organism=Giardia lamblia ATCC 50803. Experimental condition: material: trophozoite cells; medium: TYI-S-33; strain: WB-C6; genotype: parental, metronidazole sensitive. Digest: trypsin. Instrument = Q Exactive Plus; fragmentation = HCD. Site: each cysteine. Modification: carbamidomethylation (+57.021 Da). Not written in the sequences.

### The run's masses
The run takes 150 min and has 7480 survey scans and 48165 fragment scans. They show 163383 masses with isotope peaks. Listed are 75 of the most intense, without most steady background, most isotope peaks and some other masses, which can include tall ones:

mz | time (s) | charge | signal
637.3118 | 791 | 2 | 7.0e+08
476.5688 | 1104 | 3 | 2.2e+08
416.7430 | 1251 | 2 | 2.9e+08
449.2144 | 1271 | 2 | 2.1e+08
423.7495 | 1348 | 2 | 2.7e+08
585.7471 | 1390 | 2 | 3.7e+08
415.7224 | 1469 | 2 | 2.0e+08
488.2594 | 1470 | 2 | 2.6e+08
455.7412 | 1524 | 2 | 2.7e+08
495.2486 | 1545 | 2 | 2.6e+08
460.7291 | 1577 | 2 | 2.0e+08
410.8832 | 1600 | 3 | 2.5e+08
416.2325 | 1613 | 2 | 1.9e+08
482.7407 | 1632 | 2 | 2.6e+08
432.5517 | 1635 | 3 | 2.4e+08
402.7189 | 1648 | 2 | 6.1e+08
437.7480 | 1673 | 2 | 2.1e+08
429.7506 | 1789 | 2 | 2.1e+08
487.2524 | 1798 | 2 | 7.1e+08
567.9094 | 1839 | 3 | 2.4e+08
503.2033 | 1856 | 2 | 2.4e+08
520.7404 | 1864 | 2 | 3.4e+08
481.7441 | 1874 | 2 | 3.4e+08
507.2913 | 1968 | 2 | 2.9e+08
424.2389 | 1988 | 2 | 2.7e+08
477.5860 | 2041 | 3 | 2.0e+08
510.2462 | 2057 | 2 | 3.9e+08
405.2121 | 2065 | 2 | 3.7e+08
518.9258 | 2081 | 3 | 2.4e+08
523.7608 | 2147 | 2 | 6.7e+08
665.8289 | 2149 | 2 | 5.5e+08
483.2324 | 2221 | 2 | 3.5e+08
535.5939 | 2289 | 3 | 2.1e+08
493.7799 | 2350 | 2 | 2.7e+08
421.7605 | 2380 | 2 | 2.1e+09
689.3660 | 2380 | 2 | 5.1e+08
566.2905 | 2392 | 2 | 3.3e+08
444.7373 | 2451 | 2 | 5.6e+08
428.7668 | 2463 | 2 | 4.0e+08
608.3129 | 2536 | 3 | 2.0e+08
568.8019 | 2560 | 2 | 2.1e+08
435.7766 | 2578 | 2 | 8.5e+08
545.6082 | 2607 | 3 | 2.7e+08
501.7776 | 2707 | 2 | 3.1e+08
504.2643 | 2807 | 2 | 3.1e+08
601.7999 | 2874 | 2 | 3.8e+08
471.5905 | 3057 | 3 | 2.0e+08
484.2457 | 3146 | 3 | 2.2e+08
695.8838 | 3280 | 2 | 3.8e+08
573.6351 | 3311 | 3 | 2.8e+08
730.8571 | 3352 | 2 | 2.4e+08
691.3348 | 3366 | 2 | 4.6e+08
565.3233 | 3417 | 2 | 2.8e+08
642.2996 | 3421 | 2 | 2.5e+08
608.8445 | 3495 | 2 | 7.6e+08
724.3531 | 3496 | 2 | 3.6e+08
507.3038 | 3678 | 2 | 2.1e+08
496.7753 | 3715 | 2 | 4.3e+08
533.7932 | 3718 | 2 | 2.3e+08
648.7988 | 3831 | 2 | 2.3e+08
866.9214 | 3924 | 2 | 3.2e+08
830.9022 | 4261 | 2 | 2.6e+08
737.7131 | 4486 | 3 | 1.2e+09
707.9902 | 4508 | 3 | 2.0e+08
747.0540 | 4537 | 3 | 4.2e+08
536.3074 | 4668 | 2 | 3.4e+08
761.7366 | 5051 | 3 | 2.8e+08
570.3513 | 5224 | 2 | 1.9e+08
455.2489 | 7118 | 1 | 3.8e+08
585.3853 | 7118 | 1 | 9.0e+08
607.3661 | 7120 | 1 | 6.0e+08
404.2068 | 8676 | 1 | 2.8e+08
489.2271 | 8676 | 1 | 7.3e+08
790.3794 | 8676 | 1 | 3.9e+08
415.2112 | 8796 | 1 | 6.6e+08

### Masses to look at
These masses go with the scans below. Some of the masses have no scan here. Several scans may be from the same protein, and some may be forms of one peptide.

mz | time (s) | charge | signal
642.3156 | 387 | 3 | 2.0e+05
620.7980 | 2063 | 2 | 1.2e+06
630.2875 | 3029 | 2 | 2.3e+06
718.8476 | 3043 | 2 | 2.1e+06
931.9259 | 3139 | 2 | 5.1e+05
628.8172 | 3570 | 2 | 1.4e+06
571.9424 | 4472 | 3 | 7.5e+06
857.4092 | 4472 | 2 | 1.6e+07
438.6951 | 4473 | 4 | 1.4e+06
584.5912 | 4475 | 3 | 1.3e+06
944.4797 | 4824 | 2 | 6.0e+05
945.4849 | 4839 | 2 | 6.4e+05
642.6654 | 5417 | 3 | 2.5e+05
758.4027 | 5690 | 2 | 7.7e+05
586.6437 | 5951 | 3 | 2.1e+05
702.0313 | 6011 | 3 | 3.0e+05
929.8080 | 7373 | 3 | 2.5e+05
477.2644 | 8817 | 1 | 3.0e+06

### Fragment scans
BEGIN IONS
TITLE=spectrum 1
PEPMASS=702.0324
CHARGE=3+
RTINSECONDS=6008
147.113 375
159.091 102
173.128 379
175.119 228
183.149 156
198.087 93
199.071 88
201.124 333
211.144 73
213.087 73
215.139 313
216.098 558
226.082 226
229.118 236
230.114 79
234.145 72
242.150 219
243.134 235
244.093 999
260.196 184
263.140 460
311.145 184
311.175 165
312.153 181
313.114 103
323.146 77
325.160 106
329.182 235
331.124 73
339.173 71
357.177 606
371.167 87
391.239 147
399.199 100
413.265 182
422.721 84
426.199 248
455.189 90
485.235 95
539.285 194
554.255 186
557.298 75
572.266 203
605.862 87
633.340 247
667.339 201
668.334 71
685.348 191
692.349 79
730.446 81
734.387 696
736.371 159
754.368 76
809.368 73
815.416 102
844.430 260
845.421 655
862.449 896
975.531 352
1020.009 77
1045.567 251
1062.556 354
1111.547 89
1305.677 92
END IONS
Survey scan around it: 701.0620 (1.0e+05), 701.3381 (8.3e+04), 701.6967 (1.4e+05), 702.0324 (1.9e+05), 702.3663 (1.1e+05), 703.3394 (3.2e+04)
Peak annotations: {"244.093": "b_2", "862.449": "y_7", "734.387": "y_6", "845.421": "y_7-NH3", "357.177": "b_3", "216.098": "a_2", "173.128": "int SL-CO", "147.113": "y_1", "1062.556": "y_9", "975.531": "y_8", "201.124": "int SL", "215.139": "int EI-CO", "844.430": "y_7-H2O", "633.340": "y_5", "229.118": "int LD", "329.182": "a_3", "243.134": "int EI", "226.082": "b_2-H2O", "242.150": "int IQ", "572.266": "b_5", "667.339": "b_6-H2O", "685.348": "b_6", "554.255": "b_5-H2O", "260.196": "y_2", "391.239": "y_3", "313.114": "int DQS-H2O", "485.235": "b_4", "422.721": "y_7-H2O^2", "230.114": "int QT", "331.124": "int DQS"}
Shortlist:
- NEIQSLLDQSIQTNQMLK with an M+1 precursor - 99%
Source protein: Uncharacterized protein (GL50803_0016811, A8BDY5)

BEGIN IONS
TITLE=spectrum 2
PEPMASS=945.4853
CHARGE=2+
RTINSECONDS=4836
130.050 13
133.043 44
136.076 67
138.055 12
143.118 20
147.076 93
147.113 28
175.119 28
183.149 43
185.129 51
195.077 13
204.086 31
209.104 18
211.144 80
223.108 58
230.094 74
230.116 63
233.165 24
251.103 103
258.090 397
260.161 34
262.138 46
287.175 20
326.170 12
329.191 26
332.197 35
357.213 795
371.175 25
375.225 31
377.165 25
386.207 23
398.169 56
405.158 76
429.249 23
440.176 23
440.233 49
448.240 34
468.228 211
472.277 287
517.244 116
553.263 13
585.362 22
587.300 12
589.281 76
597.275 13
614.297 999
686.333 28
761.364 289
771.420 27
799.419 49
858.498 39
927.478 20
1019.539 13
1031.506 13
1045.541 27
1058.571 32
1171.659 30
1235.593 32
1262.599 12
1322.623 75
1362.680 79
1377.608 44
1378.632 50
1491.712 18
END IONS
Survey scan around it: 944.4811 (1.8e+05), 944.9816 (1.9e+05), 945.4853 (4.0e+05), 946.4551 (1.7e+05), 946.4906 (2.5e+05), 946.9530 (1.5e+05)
Peak annotations: {"357.213": "y_3-H2O", "472.277": "y_4", "230.116": "b_2", "262.138": "y_2", "1058.571": "y_10", "375.225": "y_3", "1171.659": "y_11", "147.113": "y_1", "585.362": "y_5", "326.170": "int PID"}
Shortlist:
- TQEDGSVLSSDALIPIDK with an M+2 precursor - 70%
- something unlisted - 30%
Source protein: Uncharacterized protein (GL50803_0011700, A8B7I6), if the peptide is right

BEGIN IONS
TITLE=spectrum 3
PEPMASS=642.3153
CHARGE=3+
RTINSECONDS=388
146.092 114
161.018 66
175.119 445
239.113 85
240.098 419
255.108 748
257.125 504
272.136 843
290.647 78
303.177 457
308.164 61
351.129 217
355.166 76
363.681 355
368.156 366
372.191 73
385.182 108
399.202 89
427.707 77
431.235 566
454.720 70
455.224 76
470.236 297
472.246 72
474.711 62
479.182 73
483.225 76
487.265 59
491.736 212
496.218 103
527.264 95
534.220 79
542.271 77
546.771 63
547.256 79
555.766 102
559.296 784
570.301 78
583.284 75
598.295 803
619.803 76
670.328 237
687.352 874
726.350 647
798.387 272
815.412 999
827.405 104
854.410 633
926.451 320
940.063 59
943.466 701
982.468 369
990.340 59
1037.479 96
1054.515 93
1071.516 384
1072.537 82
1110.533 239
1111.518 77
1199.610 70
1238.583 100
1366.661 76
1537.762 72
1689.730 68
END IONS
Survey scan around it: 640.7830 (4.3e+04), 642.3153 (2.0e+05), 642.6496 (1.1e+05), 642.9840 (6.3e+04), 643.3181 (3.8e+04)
Peak annotations: {"815.412": "y_6", "687.352": "y_5", "272.136": "b_2", "598.295": "b_5", "559.296": "y_4", "255.108": "b_2-NH3", "943.466": "y_7", "726.350": "b_6", "854.410": "b_7", "431.235": "y_3", "257.125": "int QQ", "303.177": "y_2", "175.119": "y_1", "1071.516": "y_8", "982.468": "b_8", "363.681": "b_6^2", "926.451": "y_7-NH3", "470.236": "b_4", "798.387": "y_6-NH3", "1110.533": "b_9", "670.328": "y_5-NH3", "491.736": "b_8^2", "385.182": "int QQQ", "827.405": "y_13^2", "555.766": "b_9^2", "1238.583": "b_10", "1054.515": "y_8-NH3", "547.256": "b_9-NH3^2", "290.647": "b_5-H2O^2", "570.301": "a_5", "427.707": "b_7^2", "542.271": "y_4-NH3", "455.224": "int PTQQ", "619.803": "b_10^2", "483.225": "b_8-NH3^2", "1366.661": "b_11", "355.166": "b_6-NH3^2", "583.284": "int PTQQQ", "472.246": "y_7^2", "546.771": "b_9-H2O^2"}
Shortlist:
- DRPTQQQQQQQQQQR - 99%
Source protein: Uncharacterized protein (GL50803_0014647, A8B5W0)

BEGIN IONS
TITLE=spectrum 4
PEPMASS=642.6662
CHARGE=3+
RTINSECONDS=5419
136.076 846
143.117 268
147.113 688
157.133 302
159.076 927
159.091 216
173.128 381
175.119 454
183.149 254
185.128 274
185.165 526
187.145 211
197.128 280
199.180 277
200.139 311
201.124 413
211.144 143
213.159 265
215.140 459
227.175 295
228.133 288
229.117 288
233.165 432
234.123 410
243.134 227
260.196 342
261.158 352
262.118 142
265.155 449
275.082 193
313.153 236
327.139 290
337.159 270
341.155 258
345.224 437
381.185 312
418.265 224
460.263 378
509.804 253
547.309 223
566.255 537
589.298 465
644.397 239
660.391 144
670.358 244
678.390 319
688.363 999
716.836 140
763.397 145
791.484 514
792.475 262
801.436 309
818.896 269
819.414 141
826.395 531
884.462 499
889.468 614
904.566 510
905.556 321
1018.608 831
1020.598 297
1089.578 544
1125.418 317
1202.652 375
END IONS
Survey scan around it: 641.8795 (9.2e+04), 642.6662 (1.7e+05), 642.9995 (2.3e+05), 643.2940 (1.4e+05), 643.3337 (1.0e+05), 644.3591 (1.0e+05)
Peak annotations: {"159.076": "b_2", "147.113": "y_1", "889.468": "y_8", "1089.578": "y_10", "884.462": "y_16^2", "265.155": "y_5-H2O^2", "201.124": "y_4-NH3^2", "1202.652": "y_11", "260.196": "y_2", "670.358": "y_12^2", "418.265": "y_4", "547.309": "y_5", "763.397": "y_14^2", "660.391": "y_6"}
Shortlist:
- SALEDAHITVNDLESALK - 99%
Source protein: Uncharacterized protein (GL50803_0016811, A8BDY5)

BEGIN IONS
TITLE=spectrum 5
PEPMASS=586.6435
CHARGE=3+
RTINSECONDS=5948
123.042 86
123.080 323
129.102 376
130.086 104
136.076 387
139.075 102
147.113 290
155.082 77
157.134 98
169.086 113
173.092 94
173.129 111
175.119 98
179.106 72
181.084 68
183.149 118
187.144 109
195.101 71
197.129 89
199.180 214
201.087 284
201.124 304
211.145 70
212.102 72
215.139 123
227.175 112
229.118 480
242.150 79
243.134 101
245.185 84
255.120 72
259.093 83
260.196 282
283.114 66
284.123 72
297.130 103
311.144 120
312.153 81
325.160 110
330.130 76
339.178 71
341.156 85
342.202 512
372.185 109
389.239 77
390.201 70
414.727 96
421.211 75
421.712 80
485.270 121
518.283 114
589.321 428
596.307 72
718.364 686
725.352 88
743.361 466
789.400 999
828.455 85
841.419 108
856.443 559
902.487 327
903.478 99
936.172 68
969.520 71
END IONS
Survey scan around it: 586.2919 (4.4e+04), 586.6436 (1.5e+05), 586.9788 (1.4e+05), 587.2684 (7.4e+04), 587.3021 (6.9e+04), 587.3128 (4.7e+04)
Peak annotations: {"789.400": "y_7", "718.364": "y_6", "856.443": "b_7", "743.361": "b_6", "589.321": "y_5", "129.102": "y_1-H2O", "902.487": "y_8", "147.113": "y_1", "201.087": "int AE", "260.196": "y_2", "199.180": "int LL-CO", "215.139": "int IE-CO", "485.270": "b_4", "518.283": "y_4", "227.175": "int LL", "372.185": "b_3", "130.086": "y_1-NH3", "243.134": "int IE", "173.092": "int AE-CO", "725.352": "b_6-H2O", "259.093": "int EE", "242.150": "int QI", "389.239": "y_3", "330.130": "int EAE", "596.307": "b_5-H2O", "969.520": "b_8"}
Shortlist:
- DKQIEELLAEAEELK - 99%
Source protein: Uncharacterized protein (GL50803_0016811, A8BDY5)

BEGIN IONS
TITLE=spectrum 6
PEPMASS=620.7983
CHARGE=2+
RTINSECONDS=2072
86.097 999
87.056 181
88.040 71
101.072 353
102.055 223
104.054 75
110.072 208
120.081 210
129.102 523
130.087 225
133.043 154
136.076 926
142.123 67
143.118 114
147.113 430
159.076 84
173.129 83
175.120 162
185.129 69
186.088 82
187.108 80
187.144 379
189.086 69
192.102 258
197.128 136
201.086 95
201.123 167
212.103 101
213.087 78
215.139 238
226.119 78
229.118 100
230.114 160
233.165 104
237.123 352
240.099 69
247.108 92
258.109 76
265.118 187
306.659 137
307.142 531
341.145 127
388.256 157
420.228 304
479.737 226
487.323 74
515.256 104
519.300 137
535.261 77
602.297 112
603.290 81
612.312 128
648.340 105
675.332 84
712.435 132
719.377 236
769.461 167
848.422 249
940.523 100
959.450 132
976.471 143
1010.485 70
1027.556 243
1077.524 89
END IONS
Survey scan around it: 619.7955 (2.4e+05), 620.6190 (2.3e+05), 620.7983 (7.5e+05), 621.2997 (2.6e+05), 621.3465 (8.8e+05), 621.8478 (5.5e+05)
Peak annotations: {"86.097": "immonium L/I", "136.076": "immonium Y", "307.142": "y_2", "129.102": "y_1-H2O", "147.113": "y_1", "101.072": "immonium Q", "237.123": "a_2", "420.228": "y_3", "848.422": "y_7", "719.377": "y_6", "479.737": "y_8-H2O^2", "130.087": "y_1-NH3", "102.055": "immonium E", "265.118": "b_2", "201.123": "int EV-CO", "230.114": "int TQ", "133.043": "immonium C(cam)", "976.471": "y_8", "519.300": "y_4", "959.450": "y_8-NH3", "648.340": "y_5", "212.103": "int TQ-H2O", "229.118": "int EV", "201.086": "int EA", "247.108": "b_2-H2O", "1077.524": "y_9", "258.109": "int QE", "240.099": "int QE-H2O"}
Shortlist:
- YTQEAEVICK - 99%
Source protein: Uncharacterized protein (GL50803_0011700, A8B7I6)

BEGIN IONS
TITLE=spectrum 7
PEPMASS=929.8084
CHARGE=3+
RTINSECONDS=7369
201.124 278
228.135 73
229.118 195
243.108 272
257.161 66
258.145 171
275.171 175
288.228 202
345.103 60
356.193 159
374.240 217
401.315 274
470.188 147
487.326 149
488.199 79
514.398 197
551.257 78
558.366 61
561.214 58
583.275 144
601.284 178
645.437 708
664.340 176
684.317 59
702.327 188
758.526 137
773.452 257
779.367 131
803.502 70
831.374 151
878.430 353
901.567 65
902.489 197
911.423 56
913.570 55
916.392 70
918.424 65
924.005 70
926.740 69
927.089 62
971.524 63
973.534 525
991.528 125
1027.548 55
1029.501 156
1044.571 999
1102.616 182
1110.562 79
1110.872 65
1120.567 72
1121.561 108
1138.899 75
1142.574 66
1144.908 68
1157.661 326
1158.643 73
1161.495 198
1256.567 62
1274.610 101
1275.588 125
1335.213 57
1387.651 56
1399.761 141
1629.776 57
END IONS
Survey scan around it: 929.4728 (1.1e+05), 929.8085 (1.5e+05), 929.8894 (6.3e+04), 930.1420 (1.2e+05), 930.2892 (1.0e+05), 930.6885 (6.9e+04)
Peak annotations: {"1044.571": "y_10", "973.534": "y_9", "1157.661": "y_11", "201.124": "a_2", "243.108": "int NQ", "773.452": "y_7", "374.240": "y_3", "1161.495": "b_11", "902.489": "y_8", "229.118": "b_2", "702.327": "b_7", "601.284": "b_6", "275.171": "y_2", "258.145": "y_2-NH3", "356.193": "int INQ", "831.374": "b_8", "487.326": "y_4", "470.188": "b_5-H2O", "583.275": "b_6-H2O", "1399.761": "y_13", "488.199": "b_5", "228.135": "int IN", "257.161": "y_2-H2O", "1256.567": "b_12-H2O", "558.366": "y_5", "684.317": "b_7-H2O", "1629.776": "b_15", "1387.651": "b_13", "1027.548": "y_10-NH3"}
Shortlist:
- DLSDGLTESQDLINQIAAENTALVQK with an M+1 precursor - 99%
Source protein: Uncharacterized protein (GL50803_0016811, A8BDY5)

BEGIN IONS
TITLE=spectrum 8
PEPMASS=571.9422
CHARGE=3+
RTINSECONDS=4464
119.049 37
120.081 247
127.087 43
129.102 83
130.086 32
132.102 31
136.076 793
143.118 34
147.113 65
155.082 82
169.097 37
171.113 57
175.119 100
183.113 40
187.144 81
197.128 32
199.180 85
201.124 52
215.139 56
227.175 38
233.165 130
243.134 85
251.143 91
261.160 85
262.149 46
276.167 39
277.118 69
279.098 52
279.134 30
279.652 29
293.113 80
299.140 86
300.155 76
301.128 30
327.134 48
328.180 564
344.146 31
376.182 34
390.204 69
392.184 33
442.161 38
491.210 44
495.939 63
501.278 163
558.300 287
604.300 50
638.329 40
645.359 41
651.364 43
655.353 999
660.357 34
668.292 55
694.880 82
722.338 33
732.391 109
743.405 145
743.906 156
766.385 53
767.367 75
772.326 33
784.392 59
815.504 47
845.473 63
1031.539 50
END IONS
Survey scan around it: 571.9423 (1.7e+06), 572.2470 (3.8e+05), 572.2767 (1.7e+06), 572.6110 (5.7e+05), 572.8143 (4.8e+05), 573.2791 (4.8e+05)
Peak annotations: {"655.353": "y_6", "136.076": "immonium Y", "328.180": "y_6^2", "558.300": "y_5", "120.081": "immonium F", "501.278": "y_4", "233.165": "a_2", "175.119": "y_1", "251.143": "y_4^2", "299.140": "int YY-CO", "261.160": "b_2", "155.082": "int PG", "293.113": "int YE", "767.367": "b_6", "277.118": "int FE", "390.204": "b_3", "784.392": "y_7", "766.385": "y_7-H2O", "279.098": "int DY", "604.300": "b_5", "327.134": "int YY", "491.210": "int FEVD", "127.087": "int PG-CO", "638.329": "y_6-NH3", "276.167": "y_2", "442.161": "int DYY", "344.146": "int EVD", "279.652": "y_5^2"}
Shortlist:
- LFEVDYYEPGPQTR - 99%
Source protein: Polyadenylate-binding protein (GL50803_005942, A8BKJ8)

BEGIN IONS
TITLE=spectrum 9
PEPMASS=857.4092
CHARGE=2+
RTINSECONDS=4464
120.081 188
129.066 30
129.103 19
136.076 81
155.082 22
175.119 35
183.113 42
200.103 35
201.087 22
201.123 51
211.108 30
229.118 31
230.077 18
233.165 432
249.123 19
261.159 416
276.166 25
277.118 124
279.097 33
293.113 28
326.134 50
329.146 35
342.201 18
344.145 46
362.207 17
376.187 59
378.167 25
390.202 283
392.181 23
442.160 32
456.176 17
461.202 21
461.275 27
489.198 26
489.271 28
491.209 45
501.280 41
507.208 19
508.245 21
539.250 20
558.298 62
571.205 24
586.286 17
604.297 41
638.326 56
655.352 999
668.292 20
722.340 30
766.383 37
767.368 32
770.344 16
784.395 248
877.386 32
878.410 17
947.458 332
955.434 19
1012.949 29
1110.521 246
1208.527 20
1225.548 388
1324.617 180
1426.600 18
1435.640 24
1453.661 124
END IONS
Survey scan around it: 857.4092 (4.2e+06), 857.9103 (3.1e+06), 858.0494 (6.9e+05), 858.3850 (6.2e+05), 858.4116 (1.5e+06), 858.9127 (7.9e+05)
The same neutral mass as scan 8, in a different charge state and at about the same time. The peaks in common include scan 8's b_5, b_6, y_1, y_2, y_4, y_5, y_6 and y_7.
Peak annotations: {"655.352": "y_6", "233.165": "a_2", "261.159": "b_2", "1225.548": "y_10", "947.458": "y_8", "390.202": "b_3", "784.395": "y_7", "1110.521": "y_9", "120.081": "immonium F", "1324.617": "y_11", "277.118": "int FE", "1453.661": "y_12", "136.076": "immonium Y", "558.298": "y_5", "376.187": "int FEV", "638.326": "y_6-NH3", "201.123": "int EV-CO", "326.134": "int EVD-H2O", "344.145": "int EVD", "501.280": "y_4", "604.297": "b_5", "766.383": "y_7-H2O", "175.119": "y_1", "279.097": "int DY", "767.368": "b_6", "442.160": "int DYY", "229.118": "int EV", "211.108": "int EV-H2O", "293.113": "int YE", "489.271": "b_4", "461.275": "a_4", "378.167": "int VDY", "276.166": "y_2", "571.205": "int DYYE", "1435.640": "y_12-H2O", "155.082": "int PG", "1208.527": "y_10-NH3", "249.123": "int FE-CO", "507.208": "int EVDY", "456.176": "int YYE", "362.207": "a_3", "586.286": "b_5-H2O"}
Shortlist:
- LFEVDYYEPGPQTR - 99%
Source protein: Polyadenylate-binding protein (GL50803_005942, A8BKJ8)

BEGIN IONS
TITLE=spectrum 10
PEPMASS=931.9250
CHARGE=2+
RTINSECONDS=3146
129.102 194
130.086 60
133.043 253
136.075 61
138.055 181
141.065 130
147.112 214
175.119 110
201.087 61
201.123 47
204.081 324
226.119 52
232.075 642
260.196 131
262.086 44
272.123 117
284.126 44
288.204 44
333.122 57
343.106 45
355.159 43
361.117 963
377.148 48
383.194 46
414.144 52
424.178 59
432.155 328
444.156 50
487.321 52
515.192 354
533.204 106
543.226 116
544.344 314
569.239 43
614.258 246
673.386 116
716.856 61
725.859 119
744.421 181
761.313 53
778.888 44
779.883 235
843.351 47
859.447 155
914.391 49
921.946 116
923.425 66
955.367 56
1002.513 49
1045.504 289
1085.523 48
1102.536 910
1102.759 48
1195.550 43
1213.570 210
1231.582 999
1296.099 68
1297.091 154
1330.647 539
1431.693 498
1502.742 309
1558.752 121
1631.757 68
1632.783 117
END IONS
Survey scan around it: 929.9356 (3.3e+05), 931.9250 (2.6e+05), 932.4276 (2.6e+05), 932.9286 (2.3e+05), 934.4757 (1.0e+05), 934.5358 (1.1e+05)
Peak annotations: {"1231.582": "y_12", "361.117": "b_3", "1102.536": "y_11", "232.075": "b_2", "1330.647": "y_13", "1431.693": "y_14", "515.192": "b_5-H2O", "432.155": "b_4", "204.081": "a_2", "544.344": "y_5", "1502.742": "y_15", "1045.504": "y_10", "133.043": "a_1", "614.258": "b_6-H2O", "147.112": "y_1", "1213.570": "y_12-H2O", "129.102": "y_1-H2O", "744.421": "y_7", "859.447": "y_8", "260.196": "y_2", "272.123": "int AEA", "673.386": "y_6", "533.204": "b_5", "1631.757": "y_16", "201.087": "int AE", "130.086": "y_1-NH3", "333.122": "a_3", "761.313": "b_7", "414.144": "b_4-H2O", "487.321": "y_4", "201.123": "int TV", "343.106": "b_3-H2O"}
Shortlist:
- CAEATVEGGEDAEGNIIK - 99%
Source protein: Uncharacterized protein (GL50803_0016811, A8BDY5)

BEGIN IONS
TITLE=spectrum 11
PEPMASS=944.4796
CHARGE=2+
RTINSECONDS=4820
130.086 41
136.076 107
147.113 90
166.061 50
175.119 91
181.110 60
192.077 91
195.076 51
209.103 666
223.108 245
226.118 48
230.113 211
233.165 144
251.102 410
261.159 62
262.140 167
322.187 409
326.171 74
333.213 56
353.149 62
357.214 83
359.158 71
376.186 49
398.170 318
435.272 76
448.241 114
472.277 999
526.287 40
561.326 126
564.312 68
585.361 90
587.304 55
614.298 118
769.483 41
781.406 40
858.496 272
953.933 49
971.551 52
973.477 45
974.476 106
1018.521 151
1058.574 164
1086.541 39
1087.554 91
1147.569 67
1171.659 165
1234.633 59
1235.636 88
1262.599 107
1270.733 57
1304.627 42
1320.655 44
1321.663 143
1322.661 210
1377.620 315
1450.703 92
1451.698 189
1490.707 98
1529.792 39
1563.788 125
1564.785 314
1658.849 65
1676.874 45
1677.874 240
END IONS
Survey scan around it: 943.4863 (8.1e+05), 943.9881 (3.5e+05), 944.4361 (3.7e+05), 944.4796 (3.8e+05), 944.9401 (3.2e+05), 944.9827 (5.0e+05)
Peak annotations: {"472.277": "y_4", "230.113": "b_2", "262.140": "y_2", "1171.659": "y_11", "1058.574": "y_10", "147.113": "y_1", "585.361": "y_5", "357.214": "y_3-H2O", "326.171": "int PID", "359.158": "b_3", "1658.849": "y_16", "1270.733": "y_12", "769.483": "y_7", "130.086": "y_1-NH3"}
Shortlist:
- TQEDGSVLSSDALIPIDK - 99%
Source protein: Uncharacterized protein (GL50803_0011700, A8B7I6)

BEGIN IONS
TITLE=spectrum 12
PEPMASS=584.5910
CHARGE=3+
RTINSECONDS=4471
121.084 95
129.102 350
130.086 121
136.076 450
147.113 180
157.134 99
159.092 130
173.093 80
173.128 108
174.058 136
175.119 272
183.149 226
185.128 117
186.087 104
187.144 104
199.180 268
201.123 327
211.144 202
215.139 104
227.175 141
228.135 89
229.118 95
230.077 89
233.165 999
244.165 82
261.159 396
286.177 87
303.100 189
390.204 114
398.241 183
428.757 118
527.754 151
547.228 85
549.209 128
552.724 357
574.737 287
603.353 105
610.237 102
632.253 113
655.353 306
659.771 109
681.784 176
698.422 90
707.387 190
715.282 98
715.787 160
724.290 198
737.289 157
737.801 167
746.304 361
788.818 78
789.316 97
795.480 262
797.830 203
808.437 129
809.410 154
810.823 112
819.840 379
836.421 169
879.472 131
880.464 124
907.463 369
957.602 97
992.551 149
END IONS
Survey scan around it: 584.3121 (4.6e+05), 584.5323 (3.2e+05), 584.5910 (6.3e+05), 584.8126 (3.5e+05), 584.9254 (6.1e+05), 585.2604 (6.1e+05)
Relative to scan 8, this peptide measures about 37.95 Da heavier. The peaks in common include that scan's b_2, b_3, y_1 and y_6.
Peak annotations: {"233.165": "a_2", "136.076": "immonium Y", "261.159": "b_2", "819.840": "y_13^2", "746.304": "y_12^2", "655.353": "y_6", "574.737": "y_9^2", "175.119": "y_1", "681.784": "y_11^2", "737.801": "y_12-NH3^2", "390.204": "b_3", "632.253": "y_10^2"}
Shortlist:
- LFEVDYYEPGPQTR with a calcium ion in place of two protons (+37.947 Da) (unlocalised) - 90%
Source protein: Polyadenylate-binding protein (GL50803_005942, A8BKJ8)

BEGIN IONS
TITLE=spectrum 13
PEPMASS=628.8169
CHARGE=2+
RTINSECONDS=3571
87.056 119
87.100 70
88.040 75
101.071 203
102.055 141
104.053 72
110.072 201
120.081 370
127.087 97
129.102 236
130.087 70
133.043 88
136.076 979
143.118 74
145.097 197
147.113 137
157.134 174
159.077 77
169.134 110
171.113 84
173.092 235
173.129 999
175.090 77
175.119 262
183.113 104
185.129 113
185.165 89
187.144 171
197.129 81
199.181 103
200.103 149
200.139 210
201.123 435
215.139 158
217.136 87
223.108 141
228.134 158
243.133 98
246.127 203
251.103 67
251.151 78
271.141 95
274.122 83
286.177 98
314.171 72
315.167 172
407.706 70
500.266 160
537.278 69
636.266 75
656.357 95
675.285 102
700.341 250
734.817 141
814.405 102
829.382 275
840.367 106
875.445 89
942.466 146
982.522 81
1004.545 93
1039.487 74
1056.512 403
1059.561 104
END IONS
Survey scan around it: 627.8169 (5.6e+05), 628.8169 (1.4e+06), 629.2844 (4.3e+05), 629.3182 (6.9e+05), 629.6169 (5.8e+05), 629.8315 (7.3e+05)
Peak annotations: {"173.129": "a_2", "136.076": "immonium Y", "201.123": "b_2", "1056.512": "y_8", "120.081": "immonium F", "829.382": "y_6", "175.119": "y_1", "700.341": "y_5", "200.139": "int NL-CO", "315.167": "b_3", "215.139": "int LE-CO", "228.134": "int NL", "942.466": "y_7", "102.055": "immonium E", "87.056": "immonium N", "183.113": "b_2-H2O", "243.133": "int LE", "1039.487": "y_8-NH3", "537.278": "y_4"}
Shortlist:
- TVNLEYNTFR - 99%
Source protein: Uncharacterized protein (GL50803_0016811, A8BDY5)

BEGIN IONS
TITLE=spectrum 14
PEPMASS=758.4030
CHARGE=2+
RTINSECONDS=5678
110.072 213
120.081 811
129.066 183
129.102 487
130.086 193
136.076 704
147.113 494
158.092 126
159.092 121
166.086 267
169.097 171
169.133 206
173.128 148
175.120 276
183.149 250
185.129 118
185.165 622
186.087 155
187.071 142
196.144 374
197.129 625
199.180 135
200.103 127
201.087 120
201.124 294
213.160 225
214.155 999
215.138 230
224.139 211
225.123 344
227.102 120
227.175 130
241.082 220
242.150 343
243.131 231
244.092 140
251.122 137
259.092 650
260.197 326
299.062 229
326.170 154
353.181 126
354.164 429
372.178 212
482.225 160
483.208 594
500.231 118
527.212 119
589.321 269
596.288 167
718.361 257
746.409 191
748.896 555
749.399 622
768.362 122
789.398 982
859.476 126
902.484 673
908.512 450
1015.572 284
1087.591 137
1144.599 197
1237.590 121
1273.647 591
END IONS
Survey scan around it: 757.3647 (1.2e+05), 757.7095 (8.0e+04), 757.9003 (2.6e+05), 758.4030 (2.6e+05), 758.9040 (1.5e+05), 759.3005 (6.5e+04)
Peak annotations: {"214.155": "a_2", "789.398": "y_7", "902.484": "y_8", "259.092": "int EE", "749.399": "p-H2O^2 13C", "483.208": "b_4-NH3", "1273.647": "y_11", "748.896": "p-H2O^2", "147.113": "y_1", "129.102": "y_1-H2O", "354.164": "b_3-NH3", "225.123": "b_2-NH3", "242.150": "b_2", "260.197": "y_2", "1015.572": "y_9", "589.321": "y_5", "718.361": "y_6", "241.082": "int EE-H2O", "372.178": "int IEE", "224.139": "b_2-H2O", "1144.599": "y_10", "130.086": "y_1-NH3", "596.288": "b_5-NH3", "482.225": "b_4-H2O", "199.180": "int LL-CO", "227.175": "int LL", "353.181": "b_3-H2O", "1237.590": "b_11-H2O", "201.087": "int AE", "185.129": "int LA", "500.231": "b_4"}
Shortlist:
- QIEELLAEAEELK with an M+1 precursor - 99%
Source protein: Uncharacterized protein (GL50803_0016811, A8BDY5)

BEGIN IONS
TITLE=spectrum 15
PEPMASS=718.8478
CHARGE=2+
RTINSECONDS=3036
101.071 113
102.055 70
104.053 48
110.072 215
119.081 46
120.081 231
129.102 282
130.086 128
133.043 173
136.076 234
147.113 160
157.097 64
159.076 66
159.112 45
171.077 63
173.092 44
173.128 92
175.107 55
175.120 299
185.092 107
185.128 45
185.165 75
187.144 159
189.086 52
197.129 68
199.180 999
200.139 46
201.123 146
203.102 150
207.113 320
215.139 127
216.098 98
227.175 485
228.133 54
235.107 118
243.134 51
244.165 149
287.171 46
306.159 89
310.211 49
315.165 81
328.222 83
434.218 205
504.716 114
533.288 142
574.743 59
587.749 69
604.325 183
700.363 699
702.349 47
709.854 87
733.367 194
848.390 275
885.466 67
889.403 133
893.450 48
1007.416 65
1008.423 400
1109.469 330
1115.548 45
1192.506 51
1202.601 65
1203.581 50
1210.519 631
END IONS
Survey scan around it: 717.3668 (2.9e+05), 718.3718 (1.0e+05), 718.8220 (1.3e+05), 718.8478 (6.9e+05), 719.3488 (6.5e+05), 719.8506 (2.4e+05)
Peak annotations: {"199.180": "a_2", "1210.519": "y_10", "227.175": "b_2", "1008.423": "y_8", "1109.469": "y_9", "175.120": "y_1", "848.390": "y_7", "434.218": "y_3", "733.367": "y_6", "604.325": "y_5", "133.043": "immonium C(cam)", "187.144": "int IT-CO", "203.102": "int TT", "533.288": "y_4", "215.139": "int IT", "504.716": "y_8^2", "101.071": "immonium Q", "185.092": "int TT-H2O", "306.159": "y_2", "328.222": "b_3", "102.055": "immonium E", "197.129": "int IT-H2O", "175.107": "int TT-CO", "228.133": "int VQ", "1192.506": "y_10-H2O", "310.211": "b_3-H2O", "104.053": "immonium M", "200.139": "int VQ-CO"}
Shortlist:
- LITTCDEAVQMR - 99%
Source protein: Uncharacterized protein (GL50803_0016811, A8BDY5)

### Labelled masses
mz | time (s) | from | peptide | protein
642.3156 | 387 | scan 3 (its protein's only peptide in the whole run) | DRPTQQQQQQQQQQR | Uncharacterized protein (A8B5W0) (rests on one peptide)
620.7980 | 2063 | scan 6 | YTQEAEVICK | Uncharacterized protein (A8B7I6)
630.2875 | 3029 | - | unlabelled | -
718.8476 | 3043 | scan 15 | LITTCDEAVQMR | Uncharacterized protein (A8BDY5)
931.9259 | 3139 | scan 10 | CAEATVEGGEDAEGNIIK | Uncharacterized protein (A8BDY5)
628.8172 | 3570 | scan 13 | TVNLEYNTFR | Uncharacterized protein (A8BDY5)
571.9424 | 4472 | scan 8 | LFEVDYYEPGPQTR | Polyadenylate-binding protein (A8BKJ8)
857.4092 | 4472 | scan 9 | LFEVDYYEPGPQTR | Polyadenylate-binding protein (A8BKJ8)
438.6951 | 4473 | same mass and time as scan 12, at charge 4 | LFEVDYYEPGPQTR with a calcium ion in place of two protons (+37.947 Da); the site is not settled | Polyadenylate-binding protein (A8BKJ8)
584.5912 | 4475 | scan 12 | LFEVDYYEPGPQTR + a calcium ion in place of two protons (+37.947 Da) (site open) | Polyadenylate-binding protein (A8BKJ8)
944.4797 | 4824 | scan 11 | TQEDGSVLSSDALIPIDK | Uncharacterized protein (A8B7I6)
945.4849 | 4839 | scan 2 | TQEDGSVLSSDALIPIDK with an M+2 precursor (uncertain) | Uncharacterized protein (A8B7I6), if the peptide is right
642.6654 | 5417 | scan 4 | SALEDAHITVNDLESALK | Uncharacterized protein (A8BDY5)
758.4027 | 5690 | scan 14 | QIEELLAEAEELK with an M+1 precursor | Uncharacterized protein (A8BDY5)
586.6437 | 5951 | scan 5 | DKQIEELLAEAEELK | Uncharacterized protein (A8BDY5)
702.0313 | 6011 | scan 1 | NEIQSLLDQSIQTNQMLK with an M+1 precursor | Uncharacterized protein (A8BDY5)
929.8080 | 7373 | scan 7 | DLSDGLTESQDLINQIAAENTALVQK with an M+1 precursor | Uncharacterized protein (A8BDY5)
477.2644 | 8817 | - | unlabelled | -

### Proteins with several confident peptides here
- Scans 1, 4, 5, 7, 10, 13, 14 and 15: 8 peptides of Uncharacterized protein (GL50803_0016811, A8BDY5). These scans cover residues 33-50, 154-168, 173-182, 284-313, 626-651 and 704-721 of its 832 residues.
- Scans 6 and 11: 2 peptides of Uncharacterized protein (GL50803_0011700, A8B7I6). These scans cover residues 124-133 and 163-180 of its 567 residues. Scan 2 may belong here too.